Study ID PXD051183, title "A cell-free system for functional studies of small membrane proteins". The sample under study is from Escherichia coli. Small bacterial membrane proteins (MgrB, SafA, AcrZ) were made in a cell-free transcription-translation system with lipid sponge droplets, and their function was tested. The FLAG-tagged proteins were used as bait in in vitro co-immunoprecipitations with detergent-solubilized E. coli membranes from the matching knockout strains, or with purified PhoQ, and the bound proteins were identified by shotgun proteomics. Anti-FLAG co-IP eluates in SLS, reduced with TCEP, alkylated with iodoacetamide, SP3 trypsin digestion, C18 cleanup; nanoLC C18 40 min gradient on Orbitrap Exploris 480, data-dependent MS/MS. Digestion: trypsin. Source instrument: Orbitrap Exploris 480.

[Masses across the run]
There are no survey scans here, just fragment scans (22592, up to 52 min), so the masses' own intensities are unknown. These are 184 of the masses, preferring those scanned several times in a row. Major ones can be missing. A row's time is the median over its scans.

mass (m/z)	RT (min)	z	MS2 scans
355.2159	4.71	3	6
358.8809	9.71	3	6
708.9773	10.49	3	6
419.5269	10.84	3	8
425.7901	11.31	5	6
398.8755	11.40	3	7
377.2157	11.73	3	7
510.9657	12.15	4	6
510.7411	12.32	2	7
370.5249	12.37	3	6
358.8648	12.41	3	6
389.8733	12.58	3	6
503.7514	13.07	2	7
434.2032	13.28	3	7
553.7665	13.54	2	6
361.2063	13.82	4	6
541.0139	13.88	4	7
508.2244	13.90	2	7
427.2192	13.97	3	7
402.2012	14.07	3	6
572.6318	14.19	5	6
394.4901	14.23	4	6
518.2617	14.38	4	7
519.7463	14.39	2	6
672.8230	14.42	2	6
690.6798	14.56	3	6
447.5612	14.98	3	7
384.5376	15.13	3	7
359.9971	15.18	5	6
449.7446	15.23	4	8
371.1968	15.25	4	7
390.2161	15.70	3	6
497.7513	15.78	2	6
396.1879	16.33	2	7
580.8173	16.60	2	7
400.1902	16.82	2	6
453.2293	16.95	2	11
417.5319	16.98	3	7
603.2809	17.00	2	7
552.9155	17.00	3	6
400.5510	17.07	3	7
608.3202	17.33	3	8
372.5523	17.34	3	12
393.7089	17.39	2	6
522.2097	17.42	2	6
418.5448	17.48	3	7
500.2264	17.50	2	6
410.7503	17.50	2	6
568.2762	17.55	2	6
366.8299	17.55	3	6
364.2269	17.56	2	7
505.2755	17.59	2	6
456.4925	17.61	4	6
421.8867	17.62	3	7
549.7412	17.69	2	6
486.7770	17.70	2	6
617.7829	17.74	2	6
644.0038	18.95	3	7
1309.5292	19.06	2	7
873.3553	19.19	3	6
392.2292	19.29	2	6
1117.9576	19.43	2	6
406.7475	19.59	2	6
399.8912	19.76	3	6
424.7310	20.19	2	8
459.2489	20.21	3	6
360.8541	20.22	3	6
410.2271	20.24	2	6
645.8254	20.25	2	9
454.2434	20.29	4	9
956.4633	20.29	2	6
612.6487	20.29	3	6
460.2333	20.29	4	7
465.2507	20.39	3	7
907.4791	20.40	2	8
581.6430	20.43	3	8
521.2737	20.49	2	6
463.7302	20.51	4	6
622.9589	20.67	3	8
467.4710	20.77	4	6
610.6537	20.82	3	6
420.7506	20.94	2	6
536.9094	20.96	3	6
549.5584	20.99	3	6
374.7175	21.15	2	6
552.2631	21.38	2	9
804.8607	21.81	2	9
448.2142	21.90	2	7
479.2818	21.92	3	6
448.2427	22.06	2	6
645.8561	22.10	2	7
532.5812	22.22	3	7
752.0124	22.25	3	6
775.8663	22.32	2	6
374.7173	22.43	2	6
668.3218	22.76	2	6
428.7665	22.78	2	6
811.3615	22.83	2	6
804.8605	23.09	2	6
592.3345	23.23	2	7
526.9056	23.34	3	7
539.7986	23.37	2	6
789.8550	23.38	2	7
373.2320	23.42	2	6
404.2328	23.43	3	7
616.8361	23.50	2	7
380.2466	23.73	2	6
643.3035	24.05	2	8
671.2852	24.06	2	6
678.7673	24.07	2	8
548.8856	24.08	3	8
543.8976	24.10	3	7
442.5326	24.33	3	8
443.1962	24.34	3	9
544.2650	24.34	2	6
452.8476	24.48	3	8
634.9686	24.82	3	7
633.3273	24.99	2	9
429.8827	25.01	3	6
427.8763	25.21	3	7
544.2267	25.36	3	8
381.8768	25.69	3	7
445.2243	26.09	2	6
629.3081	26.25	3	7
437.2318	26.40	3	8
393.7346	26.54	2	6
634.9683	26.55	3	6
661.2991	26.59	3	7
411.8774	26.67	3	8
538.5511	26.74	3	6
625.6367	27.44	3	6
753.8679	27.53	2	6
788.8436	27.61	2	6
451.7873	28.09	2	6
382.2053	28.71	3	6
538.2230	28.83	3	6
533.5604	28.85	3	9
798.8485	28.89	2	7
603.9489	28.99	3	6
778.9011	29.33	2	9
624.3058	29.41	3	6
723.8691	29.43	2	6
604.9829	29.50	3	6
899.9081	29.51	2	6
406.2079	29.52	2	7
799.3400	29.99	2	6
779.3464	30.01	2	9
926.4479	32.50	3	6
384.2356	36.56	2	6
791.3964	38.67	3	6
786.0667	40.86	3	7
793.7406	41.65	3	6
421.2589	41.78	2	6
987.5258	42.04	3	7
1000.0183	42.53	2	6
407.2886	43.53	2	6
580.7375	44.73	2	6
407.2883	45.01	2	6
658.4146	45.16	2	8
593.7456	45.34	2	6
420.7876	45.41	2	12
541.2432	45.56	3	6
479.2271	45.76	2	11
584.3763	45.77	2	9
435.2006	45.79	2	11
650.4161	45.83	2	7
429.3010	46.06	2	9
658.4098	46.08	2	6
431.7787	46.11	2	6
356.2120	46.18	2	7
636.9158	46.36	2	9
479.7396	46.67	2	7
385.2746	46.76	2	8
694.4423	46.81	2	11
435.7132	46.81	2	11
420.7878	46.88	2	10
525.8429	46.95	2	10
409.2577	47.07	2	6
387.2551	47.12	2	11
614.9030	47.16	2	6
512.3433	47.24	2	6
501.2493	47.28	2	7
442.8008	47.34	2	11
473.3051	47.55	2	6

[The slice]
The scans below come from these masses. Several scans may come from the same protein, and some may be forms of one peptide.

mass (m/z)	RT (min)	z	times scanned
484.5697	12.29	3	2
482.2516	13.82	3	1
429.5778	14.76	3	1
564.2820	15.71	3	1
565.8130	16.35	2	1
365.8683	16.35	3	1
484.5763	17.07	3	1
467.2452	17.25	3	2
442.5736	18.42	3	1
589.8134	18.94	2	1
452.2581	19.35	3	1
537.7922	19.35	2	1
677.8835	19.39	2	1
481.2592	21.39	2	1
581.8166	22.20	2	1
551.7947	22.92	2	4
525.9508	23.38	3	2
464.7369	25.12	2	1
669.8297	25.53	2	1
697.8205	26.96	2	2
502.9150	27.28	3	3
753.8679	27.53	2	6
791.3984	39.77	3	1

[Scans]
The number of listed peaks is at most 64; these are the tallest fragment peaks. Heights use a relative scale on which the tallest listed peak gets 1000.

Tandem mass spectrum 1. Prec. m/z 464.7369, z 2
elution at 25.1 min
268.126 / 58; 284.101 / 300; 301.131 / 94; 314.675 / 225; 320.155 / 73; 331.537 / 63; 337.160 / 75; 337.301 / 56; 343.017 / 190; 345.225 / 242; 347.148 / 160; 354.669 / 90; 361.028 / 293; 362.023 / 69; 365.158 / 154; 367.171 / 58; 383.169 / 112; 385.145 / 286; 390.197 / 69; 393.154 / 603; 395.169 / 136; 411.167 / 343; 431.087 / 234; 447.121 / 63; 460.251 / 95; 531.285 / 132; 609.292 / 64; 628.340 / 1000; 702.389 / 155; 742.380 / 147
Proposed peptide: WNPADLGR
Reliability: 0.99
From: Magnesium-transporting ATPase, P-type 1 (mgtA, P0ABB9)
Peak annotations:
284.101,b(2)-NH3
301.131,b(2)
314.675,y(6) 2+
345.225,y(3)
460.251,y(4)
531.285,y(5)
628.340,y(6)
742.380,y(7)

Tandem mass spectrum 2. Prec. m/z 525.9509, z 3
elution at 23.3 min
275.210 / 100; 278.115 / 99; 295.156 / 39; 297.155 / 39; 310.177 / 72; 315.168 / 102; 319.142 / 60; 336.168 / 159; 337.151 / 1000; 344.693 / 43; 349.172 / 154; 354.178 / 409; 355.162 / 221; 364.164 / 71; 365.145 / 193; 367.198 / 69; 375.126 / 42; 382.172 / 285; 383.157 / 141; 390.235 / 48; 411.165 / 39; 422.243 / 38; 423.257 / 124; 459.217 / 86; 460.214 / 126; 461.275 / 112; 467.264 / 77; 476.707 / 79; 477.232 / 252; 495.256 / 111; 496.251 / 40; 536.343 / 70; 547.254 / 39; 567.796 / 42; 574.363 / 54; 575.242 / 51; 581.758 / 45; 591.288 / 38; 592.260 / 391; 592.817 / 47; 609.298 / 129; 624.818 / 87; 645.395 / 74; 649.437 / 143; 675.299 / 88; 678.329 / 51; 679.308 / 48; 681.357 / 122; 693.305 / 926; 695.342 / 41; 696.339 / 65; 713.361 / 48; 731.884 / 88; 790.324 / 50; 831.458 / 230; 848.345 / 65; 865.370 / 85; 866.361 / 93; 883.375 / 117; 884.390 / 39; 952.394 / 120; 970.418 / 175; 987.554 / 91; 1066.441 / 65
Proposed peptide: ITLNM(+15.99)GVGEAIADKK
Reliability: 0.90
From: Large ribosomal subunit protein uL5 (rplE, P62401)
Peak annotations:
275.210,y(2)
390.235,y(3)
461.275,y(4)
567.796,y(11) 2+
574.363,y(5)
592.817,y(12)-CH4SO 2+
624.818,y(12) 2+
645.395,y(6)
681.357,y(13) 2+
731.884,y(14) 2+
831.458,y(8)
987.554,y(10)

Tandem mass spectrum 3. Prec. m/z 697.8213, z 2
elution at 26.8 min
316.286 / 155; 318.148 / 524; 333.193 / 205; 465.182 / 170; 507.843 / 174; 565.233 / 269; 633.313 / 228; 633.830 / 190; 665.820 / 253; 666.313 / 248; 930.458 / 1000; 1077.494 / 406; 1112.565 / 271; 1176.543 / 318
Proposed peptide: M(+15.99)AVM(+15.99)PEEELWK
Reliability: 0.90
From: Magnesium-transporting ATPase, P-type 1 (mgtA, P0ABB9)
Peak annotations:
318.148,b(3)
333.193,y(2)
465.182,b(4)
665.820,prec-CH4SO 2+
930.458,y(7)
1077.494,y(8)
1112.565,y(9)-CH4SO

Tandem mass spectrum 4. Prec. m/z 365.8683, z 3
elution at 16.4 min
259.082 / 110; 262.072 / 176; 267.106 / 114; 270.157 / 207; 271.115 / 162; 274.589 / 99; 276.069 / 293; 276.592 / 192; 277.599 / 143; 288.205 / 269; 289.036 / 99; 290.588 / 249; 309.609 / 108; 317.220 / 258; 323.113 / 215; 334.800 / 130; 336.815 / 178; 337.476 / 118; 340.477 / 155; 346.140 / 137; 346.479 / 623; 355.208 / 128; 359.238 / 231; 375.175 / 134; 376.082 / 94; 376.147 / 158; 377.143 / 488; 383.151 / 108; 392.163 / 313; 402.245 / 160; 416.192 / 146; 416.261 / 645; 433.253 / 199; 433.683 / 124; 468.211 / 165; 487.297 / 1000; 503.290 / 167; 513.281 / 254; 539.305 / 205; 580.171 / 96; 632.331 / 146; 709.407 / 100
Proposed peptide: TEGVGLHGVAR
Reliability: 0.90
From: Uncharacterized protein YegR (yegR, P76406)
Peak annotations:
270.157,y(5) 2+
355.208,y(7) 2+
402.245,y(4)
433.253,y(9) 2+
539.305,y(5)
709.407,y(7)

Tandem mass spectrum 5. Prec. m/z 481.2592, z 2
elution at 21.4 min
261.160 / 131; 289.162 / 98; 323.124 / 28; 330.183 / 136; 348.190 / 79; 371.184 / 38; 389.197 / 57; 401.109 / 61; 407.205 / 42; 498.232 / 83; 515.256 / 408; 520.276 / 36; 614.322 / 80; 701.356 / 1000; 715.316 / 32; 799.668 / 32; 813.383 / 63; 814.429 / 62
Proposed peptide: FISVPENR
Reliability: 0.99
From: Anaerobic C4-dicarboxylate transporter DcuB (dcuB, P0ABP1)
Peak annotations:
261.160,b(2)
289.162,y(2)
330.183,b(3)-H2O
348.190,b(3)
498.232,y(4)-NH3
515.256,y(4)
614.322,y(5)
701.356,y(6)
814.429,y(7)

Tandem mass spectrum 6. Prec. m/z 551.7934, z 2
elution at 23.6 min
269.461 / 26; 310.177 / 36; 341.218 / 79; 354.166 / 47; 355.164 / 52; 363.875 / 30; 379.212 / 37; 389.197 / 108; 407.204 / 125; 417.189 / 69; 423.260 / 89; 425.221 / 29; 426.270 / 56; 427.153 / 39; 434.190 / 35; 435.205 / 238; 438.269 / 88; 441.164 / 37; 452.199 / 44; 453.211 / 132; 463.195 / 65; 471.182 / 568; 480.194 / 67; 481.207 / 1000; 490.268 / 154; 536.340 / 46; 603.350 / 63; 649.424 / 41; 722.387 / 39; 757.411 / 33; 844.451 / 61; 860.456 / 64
Proposed peptide: EIEQLPM(+15.99)VK
Reliability: 0.90
From: PTS system trehalose-specific EIIBC component (treB, P36672)
Peak annotations:
354.166,b(3)-H2O
426.270,y(4)-CH4SO
490.268,y(4)
603.350,y(5)
860.456,y(7)

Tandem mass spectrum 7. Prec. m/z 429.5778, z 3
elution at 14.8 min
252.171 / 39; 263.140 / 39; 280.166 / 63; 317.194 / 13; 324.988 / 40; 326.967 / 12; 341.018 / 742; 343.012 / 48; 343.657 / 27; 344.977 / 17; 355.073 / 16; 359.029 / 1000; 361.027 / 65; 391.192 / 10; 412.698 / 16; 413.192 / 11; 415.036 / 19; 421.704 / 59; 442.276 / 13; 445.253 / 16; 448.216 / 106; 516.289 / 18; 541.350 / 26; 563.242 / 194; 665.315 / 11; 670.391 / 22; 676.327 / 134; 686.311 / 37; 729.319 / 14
Proposed peptide: RVVSVETAQAAR
Reliability: 0.90
From: Inner membrane protein YccF (yccF, P0AB12)
Peak annotations:
317.194,y(3)
442.276,b(4)
445.253,y(4)
516.289,y(5)
541.350,b(5)
670.391,b(6)

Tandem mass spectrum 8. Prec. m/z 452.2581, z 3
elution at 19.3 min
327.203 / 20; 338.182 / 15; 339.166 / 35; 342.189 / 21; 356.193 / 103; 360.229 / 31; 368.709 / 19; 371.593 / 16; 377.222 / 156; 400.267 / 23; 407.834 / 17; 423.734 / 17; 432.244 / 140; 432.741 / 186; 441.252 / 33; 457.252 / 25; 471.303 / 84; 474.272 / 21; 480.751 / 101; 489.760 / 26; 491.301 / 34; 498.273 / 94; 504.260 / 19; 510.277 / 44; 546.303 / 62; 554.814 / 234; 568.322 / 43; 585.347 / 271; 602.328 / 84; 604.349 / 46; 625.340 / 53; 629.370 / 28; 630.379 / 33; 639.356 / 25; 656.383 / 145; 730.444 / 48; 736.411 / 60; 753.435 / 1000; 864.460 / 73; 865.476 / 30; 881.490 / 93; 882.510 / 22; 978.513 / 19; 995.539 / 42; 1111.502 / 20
Proposed peptide: FVLNQPANARPK
Reliability: 0.99
From: PTS system trehalose-specific EIIBC component (treB, P36672)
Peak annotations:
327.203,int. VLN
342.189,int. NAR
356.193,int. LNQ
360.229,b(3)
368.709,y(7)-NH3 2+
377.222,y(7) 2+
400.267,y(3)
432.741,y(8)-NH3 2+
441.252,y(8) 2+
471.303,y(4)
474.272,b(4)
489.760,y(9)-NH3 2+
498.273,y(9) 2+
510.277,int. PANAR
546.303,y(10)-NH3 2+
554.814,y(10) 2+
568.322,y(5)-NH3
585.347,y(5)
602.328,b(5)
604.349,y(11) 2+
639.356,y(6)-NH3
656.383,y(6)
736.411,y(7)-NH3
753.435,y(7)
864.460,y(8)-NH3
881.490,y(8)
978.513,y(9)-NH3
995.539,y(9)

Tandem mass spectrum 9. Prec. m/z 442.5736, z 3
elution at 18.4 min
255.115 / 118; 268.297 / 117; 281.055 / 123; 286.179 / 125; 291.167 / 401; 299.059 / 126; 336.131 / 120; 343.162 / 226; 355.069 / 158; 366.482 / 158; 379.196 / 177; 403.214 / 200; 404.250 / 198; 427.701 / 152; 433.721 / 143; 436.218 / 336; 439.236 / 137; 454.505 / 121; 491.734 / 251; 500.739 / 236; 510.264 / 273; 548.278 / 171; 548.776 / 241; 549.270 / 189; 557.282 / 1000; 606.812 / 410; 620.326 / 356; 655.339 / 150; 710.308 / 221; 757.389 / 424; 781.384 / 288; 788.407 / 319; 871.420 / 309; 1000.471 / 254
Proposed peptide: IVLENHTDISGK
Reliability: 0.99
From: Magnesium-transporting ATPase, P-type 1 (mgtA, P0ABB9)
Peak annotations:
291.167,y(3)
379.196,y(7) 2+
404.250,y(4)
427.701,y(8)-NH3 2+
436.218,y(8) 2+
491.734,y(9)-H2O 2+
500.739,y(9) 2+
548.278,y(10)-H2O 2+
548.776,y(10)-NH3 2+
557.282,y(10) 2+
606.812,y(11) 2+
620.326,y(6)
757.389,y(7)
871.420,y(8)
1000.471,y(9)

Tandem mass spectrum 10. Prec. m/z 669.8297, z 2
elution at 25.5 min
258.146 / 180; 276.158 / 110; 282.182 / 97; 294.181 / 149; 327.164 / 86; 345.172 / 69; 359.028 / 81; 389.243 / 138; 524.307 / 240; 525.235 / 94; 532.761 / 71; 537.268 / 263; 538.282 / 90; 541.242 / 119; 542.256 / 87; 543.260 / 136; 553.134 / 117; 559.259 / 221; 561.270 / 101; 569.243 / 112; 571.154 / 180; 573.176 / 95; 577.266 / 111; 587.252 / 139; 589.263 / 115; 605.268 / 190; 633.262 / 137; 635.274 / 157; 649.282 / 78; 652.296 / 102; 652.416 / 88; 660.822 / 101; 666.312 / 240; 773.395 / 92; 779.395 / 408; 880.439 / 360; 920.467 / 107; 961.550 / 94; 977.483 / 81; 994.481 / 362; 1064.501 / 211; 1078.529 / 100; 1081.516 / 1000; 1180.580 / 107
Proposed peptide: TGVSNTLENEFK
Reliability: 0.99
From: Chaperone protein Skp (skp, P0AEU9)
Peak annotations:
258.146,b(3)
294.181,y(2)
327.164,b(4)-H2O
345.172,b(4)
537.268,y(4)
542.256,b(6)-H2O
649.282,y(5)-NH3
660.822,prec-H2O 2+
666.312,y(5)
779.395,y(6)
880.439,y(7)
994.481,y(8)
1064.501,y(9)-NH3
1081.516,y(9)
1180.580,y(10)

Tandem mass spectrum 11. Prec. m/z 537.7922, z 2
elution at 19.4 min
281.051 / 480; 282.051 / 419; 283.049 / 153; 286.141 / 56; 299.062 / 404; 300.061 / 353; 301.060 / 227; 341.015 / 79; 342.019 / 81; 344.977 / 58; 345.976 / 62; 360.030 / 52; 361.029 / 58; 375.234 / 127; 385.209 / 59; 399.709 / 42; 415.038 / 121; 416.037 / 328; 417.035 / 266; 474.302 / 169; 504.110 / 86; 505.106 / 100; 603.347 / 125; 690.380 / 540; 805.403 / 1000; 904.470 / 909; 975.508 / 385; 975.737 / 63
Proposed peptide: VAVDSEVTVR
Reliability: 0.99
From: Asparagine--tRNA ligase (asnS, P0A8M0)
Peak annotations:
286.141,int. AVD
375.234,y(3)
385.209,b(4)
474.302,y(4)
603.347,y(5)
690.380,y(6)
805.403,y(7)
904.470,y(8)
975.508,y(9)

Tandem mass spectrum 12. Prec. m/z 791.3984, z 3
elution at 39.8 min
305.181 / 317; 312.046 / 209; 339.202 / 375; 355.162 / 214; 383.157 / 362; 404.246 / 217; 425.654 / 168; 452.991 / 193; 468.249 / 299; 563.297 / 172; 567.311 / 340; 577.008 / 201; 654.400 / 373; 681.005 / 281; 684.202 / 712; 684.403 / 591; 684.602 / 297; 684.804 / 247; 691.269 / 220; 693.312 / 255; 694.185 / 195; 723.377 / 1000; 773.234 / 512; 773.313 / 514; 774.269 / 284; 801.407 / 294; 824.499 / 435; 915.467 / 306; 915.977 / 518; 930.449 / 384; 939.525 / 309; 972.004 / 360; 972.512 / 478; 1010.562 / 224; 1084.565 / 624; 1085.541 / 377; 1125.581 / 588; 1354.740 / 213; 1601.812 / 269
Proposed peptide: GM(+15.99)PQIEVTFDIDADGILHVSAK
Reliability: 0.99
From: Chaperone protein DnaK (dnaK, P0A6Z0)
Peak annotations:
305.181,y(3)
339.202,int. PQI
404.246,y(4)
563.297,y(11) 2+
567.311,int. PQIEV
654.400,y(6)
723.377,y(20) 3+
801.407,y(15) 2+
824.499,y(8)
915.467,y(17) 2+
939.525,y(9)
972.004,y(18) 2+
972.512,y(18) 2+ isotope
1010.562,y(10)
1084.565,y(20) 2+
1125.581,y(11)
1601.812,y(15)

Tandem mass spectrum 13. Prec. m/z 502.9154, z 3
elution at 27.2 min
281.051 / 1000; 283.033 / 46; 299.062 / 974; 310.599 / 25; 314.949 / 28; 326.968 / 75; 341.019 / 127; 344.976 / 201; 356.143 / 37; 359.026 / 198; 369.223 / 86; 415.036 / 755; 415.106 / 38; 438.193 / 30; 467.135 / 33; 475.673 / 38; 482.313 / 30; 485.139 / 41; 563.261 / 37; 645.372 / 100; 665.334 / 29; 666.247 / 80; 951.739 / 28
Proposed peptide: M(+15.99)YPEEPVYLPPR
Reliability: 0.90
From: NADH-quinone oxidoreductase subunit I (nuoI, P0AFD8)
Peak annotations:
369.223,y(3)
482.313,y(4)
645.372,y(5)
666.247,b(5)

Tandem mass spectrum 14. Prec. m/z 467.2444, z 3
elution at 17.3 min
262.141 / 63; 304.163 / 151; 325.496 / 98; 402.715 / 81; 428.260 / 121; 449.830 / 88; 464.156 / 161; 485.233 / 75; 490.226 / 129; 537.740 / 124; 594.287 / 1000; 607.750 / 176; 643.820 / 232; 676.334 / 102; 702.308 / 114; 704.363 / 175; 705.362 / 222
Proposed peptide: IVLTRDPDGEER
Reliability: 0.99
From: NADH-quinone oxidoreductase subunit I (nuoI, P0AFD8)
Peak annotations:
304.163,y(2)
490.226,y(4)
537.740,y(9) 2+
594.287,y(10) 2+
643.820,y(11) 2+
702.308,y(6)

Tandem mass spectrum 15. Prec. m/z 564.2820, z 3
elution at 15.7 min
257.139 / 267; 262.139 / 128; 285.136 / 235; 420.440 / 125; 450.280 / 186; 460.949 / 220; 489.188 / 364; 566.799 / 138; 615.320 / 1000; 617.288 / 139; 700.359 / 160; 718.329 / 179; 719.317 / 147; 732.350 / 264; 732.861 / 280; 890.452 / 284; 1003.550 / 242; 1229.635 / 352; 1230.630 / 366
Proposed peptide: VQSM(+15.99)PEINDADKTVK
Reliability: 0.90
From: Outer membrane protein assembly factor BamA (bamA, P0A942)
Peak annotations:
566.799,y(10) 2+
615.320,y(11) 2+
700.359,y(13)-CH4SO 2+
732.350,y(13) 2+
890.452,y(8)
1003.550,y(9)
1229.635,y(11)
1230.630,y(11) isotope

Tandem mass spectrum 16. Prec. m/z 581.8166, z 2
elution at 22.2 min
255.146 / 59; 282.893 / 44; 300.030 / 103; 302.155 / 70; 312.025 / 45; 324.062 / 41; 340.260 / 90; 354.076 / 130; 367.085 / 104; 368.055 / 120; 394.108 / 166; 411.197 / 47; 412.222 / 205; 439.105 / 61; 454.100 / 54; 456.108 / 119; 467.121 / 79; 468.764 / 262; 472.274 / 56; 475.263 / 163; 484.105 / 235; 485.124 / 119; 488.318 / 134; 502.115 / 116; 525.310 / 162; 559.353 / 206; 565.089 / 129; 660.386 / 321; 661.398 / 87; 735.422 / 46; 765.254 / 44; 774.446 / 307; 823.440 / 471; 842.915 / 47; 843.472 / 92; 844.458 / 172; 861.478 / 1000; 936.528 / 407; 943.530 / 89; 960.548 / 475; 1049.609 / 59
Proposed peptide: AMVSNTATVLR
Reliability: 0.99
From: Magnesium-transporting ATPase, P-type 1 (mgtA, P0ABB9)
Peak annotations:
302.155,b(3)
488.318,y(4)
559.353,y(5)
774.446,y(7)
843.472,y(8)-H2O
844.458,y(8)-NH3
861.478,y(8)
960.548,y(9)

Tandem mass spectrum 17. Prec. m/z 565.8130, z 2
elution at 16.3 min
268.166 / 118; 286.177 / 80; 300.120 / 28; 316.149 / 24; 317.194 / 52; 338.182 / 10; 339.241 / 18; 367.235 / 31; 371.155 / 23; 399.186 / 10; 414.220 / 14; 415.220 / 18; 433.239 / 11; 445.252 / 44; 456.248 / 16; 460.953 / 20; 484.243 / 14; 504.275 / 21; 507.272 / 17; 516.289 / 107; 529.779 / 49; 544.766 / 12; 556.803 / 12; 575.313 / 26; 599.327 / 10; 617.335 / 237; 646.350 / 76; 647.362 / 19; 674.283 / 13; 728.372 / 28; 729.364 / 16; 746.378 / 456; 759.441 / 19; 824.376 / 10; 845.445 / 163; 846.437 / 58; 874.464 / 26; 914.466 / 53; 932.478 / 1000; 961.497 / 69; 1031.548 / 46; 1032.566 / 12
Relative to scan 7, the neutral mass is about 156.10 Da lighter. Recurring here: scan 7's y(3), y(4) and y(5). Moved by the same mass: scan 7's b(4) to 286.177 (b(3) here).
Proposed peptide: VVSVETAQAAR
Reliability: 0.99
From: Inner membrane protein YccF (yccF, P0AB12)
Peak annotations:
268.166,b(3)-H2O
286.177,b(3)
316.149,int. SVE
317.194,y(3)
367.235,b(4)-H2O
414.220,y(8)-H2O 2+
415.220,int. VSVE
445.252,y(4)
507.272,y(10)-H2O 2+
516.289,y(5)
556.803,prec-H2O 2+
599.327,y(6)-H2O
617.335,y(6)
728.372,y(7)-H2O
746.378,y(7)
845.445,y(8)
914.466,y(9)-H2O
932.478,y(9)
1031.548,y(10)

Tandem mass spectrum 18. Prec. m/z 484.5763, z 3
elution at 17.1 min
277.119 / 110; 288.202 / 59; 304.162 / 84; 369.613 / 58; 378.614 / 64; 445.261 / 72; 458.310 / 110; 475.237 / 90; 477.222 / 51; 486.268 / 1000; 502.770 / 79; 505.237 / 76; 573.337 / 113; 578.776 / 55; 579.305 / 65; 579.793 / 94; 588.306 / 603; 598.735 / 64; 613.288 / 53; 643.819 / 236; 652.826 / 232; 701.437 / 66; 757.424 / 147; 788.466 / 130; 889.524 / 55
Proposed peptide: FEGNDTSKDAVLR
Reliability: 0.99
From: Outer membrane protein assembly factor BamA (bamA, P0A942)
Peak annotations:
277.119,b(2)
288.202,y(2)
445.261,y(8) 2+
458.310,y(4)
502.770,y(9) 2+
573.337,y(5)
579.305,y(11)-H2O 2+
579.793,y(11)-NH3 2+
588.306,y(11) 2+
643.819,y(12)-H2O 2+
652.826,y(12) 2+
701.437,y(6)
788.466,y(7)

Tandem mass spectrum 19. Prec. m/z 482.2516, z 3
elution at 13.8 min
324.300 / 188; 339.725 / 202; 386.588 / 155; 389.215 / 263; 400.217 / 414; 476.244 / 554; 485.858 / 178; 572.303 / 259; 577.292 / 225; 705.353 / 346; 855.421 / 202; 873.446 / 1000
Proposed peptide: ATGDKVPAGATSVDR
Reliability: 0.90
From: Zinc/cadmium/lead-transporting P-type ATPase (zntA, P37617)
Peak annotations:
389.215,y(3)
400.217,int. GDKV
476.244,y(4)
572.303,b(6)
577.292,y(5)
705.353,y(7)
855.421,y(9)-H2O
873.446,y(9)

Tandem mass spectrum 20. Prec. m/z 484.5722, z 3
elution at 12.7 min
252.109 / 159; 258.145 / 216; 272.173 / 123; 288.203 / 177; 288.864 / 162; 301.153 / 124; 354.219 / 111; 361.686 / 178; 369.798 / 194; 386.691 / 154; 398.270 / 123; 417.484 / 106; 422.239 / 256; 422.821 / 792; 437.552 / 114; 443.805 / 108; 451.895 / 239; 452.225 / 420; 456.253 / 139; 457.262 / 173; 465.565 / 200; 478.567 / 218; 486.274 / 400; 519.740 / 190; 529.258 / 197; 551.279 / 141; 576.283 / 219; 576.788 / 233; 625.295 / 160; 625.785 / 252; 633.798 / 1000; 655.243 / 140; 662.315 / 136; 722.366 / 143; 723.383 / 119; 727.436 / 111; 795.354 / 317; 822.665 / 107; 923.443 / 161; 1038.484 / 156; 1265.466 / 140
Proposed peptide: GKDLDKDEEFQK
Reliability: 0.99
From: Anaerobic C4-dicarboxylate transporter DcuB (dcuB, P0ABP1)
Peak annotations:
258.145,y(2)-NH3
301.153,b(3)
386.691,b(7) 2+
422.239,y(3)
465.565,y(11) 3+
478.567,prec-H2O 3+
519.740,y(8) 2+
529.258,b(5)
551.279,y(4)
576.283,y(9) 2+
576.788,y(9) 2+ isotope
633.798,y(10) 2+
662.315,y(5)-H2O
795.354,y(6)
923.443,y(7)
1038.484,y(8)

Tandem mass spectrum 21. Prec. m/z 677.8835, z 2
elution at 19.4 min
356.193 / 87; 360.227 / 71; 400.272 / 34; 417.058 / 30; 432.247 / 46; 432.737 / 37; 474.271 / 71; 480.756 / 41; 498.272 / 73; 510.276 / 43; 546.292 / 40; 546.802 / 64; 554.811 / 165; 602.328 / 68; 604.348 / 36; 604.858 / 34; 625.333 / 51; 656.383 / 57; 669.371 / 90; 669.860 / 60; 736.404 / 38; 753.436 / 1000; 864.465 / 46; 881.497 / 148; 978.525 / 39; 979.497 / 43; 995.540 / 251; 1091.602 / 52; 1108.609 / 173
The same neutral mass as scan 8, at another charge and at about the same time. Recurring here: scan 8's y(3), y(6), y(7), y(8), y(9), y(9) 2+, y(10) 2+ and y(11) 2+.
Proposed peptide: FVLNQPANARPK
Reliability: 0.99
From: PTS system trehalose-specific EIIBC component (treB, P36672)
Peak annotations:
356.193,int. LNQ
360.227,b(3)
400.272,y(3)
432.737,y(8)-NH3 2+
474.271,b(4)
498.272,y(9) 2+
510.276,int. PANAR
546.292,y(10)-NH3 2+
554.811,y(10) 2+
602.328,b(5)
604.348,y(11) 2+
656.383,y(6)
669.371,prec-NH3 2+
736.404,y(7)-NH3
753.436,y(7)
864.465,y(8)-NH3
881.497,y(8)
978.525,y(9)-NH3
995.540,y(9)
1091.602,y(10)-NH3
1108.609,y(10)

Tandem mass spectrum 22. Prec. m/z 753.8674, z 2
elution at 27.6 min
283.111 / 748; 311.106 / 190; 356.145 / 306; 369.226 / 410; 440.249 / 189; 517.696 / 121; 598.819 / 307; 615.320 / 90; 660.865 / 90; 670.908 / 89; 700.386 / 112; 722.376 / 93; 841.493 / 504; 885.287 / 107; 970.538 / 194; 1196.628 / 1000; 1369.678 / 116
Proposed peptide: M(+15.99)YPEEPVYLPPR
Reliability: 0.90
From: NADH-quinone oxidoreductase subunit I (nuoI, P0AFD8)
Peak annotations:
283.111,a(2)
311.106,b(2)
356.145,int. PEE
369.226,y(3)
598.819,y(10) 2+
841.493,y(7)
970.538,y(8)
1196.628,y(10)

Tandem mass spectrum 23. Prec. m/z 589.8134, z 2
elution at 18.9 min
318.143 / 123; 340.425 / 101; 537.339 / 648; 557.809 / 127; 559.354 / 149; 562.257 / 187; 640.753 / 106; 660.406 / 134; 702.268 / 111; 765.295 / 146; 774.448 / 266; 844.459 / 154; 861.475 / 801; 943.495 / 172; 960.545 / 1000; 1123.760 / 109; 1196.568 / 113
Compared with scan 16, the neutral mass is about 15.99 Da heavier. Shared peaks include scan 16's y(5), y(7), y(8) and y(9). Shifted by that mass: scan 16's b(3) to 318.143.
Proposed peptide: AM(+15.99)VSNTATVLR
Reliability: 0.99
From: Magnesium-transporting ATPase, P-type 1 (mgtA, P0ABB9)
Peak annotations:
318.143,b(3)
557.809,prec-CH4SO 2+
559.354,y(5)
660.406,y(6)
774.448,y(7)
844.459,y(8)-NH3
861.475,y(8)
960.545,y(9)

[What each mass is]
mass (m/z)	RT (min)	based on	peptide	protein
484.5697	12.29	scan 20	GKDLDKDEEFQK	dcuB
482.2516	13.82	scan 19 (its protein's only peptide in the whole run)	ATGDKVPAGATSVDR	zntA (rests on one peptide)
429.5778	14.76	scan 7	RVVSVETAQAAR	yccF
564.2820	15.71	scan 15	VQSM(+15.99)PEINDADKTVK	bamA
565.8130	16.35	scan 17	VVSVETAQAAR	yccF
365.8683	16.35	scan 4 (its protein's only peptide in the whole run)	TEGVGLHGVAR	yegR (rests on one peptide)
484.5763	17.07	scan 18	FEGNDTSKDAVLR	bamA
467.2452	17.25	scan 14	IVLTRDPDGEER	nuoI
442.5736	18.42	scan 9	IVLENHTDISGK	mgtA
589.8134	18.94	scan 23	AM(+15.99)VSNTATVLR	mgtA
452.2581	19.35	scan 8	FVLNQPANARPK	treB
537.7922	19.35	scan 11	VAVDSEVTVR	asnS
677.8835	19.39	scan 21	FVLNQPANARPK	treB
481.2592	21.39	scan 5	FISVPENR	dcuB
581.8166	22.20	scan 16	AMVSNTATVLR	mgtA
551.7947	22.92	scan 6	EIEQLPM(+15.99)VK	treB
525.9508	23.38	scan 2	ITLNM(+15.99)GVGEAIADKK	rplE
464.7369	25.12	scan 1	WNPADLGR	mgtA
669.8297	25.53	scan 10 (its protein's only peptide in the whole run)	TGVSNTLENEFK	skp (rests on one peptide)
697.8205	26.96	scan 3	M(+15.99)AVM(+15.99)PEEELWK	mgtA
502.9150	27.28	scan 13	M(+15.99)YPEEPVYLPPR	nuoI
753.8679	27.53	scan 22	M(+15.99)YPEEPVYLPPR	nuoI
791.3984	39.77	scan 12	GM(+15.99)PQIEVTFDIDADGILHVSAK	dnaK

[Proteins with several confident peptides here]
- Scans 1, 3, 9, 16 and 23: 4 peptides of Magnesium-transporting ATPase, P-type 1 (mgtA, P0ABB9). These scans cover residues 45-55, 151-161, 383-394 and 760-767 of its 898 residues.
- Scans 5 and 20: 2 peptides of Anaerobic C4-dicarboxylate transporter DcuB (dcuB, P0ABP1). These scans cover residues 197-216 of its 446 residues.
- Scans 6, 8 and 21: 2 peptides of PTS system trehalose-specific EIIBC component (treB, P36672). These scans cover residues 35-55 of its 473 residues.
- Scans 7 and 17: 2 peptides of Inner membrane protein YccF (yccF, P0AB12). These scans cover residues 128-139 of its 148 residues.
- Scans 13, 14 and 22: 2 peptides of NADH-quinone oxidoreductase subunit I (nuoI, P0AFD8). These scans cover residues 32-43 and 48-59 of its 180 residues.
- Scans 15 and 18: 2 peptides of Outer membrane protein assembly factor BamA (bamA, P0A942). These scans cover residues 322-336 and 354-366 of its 810 residues.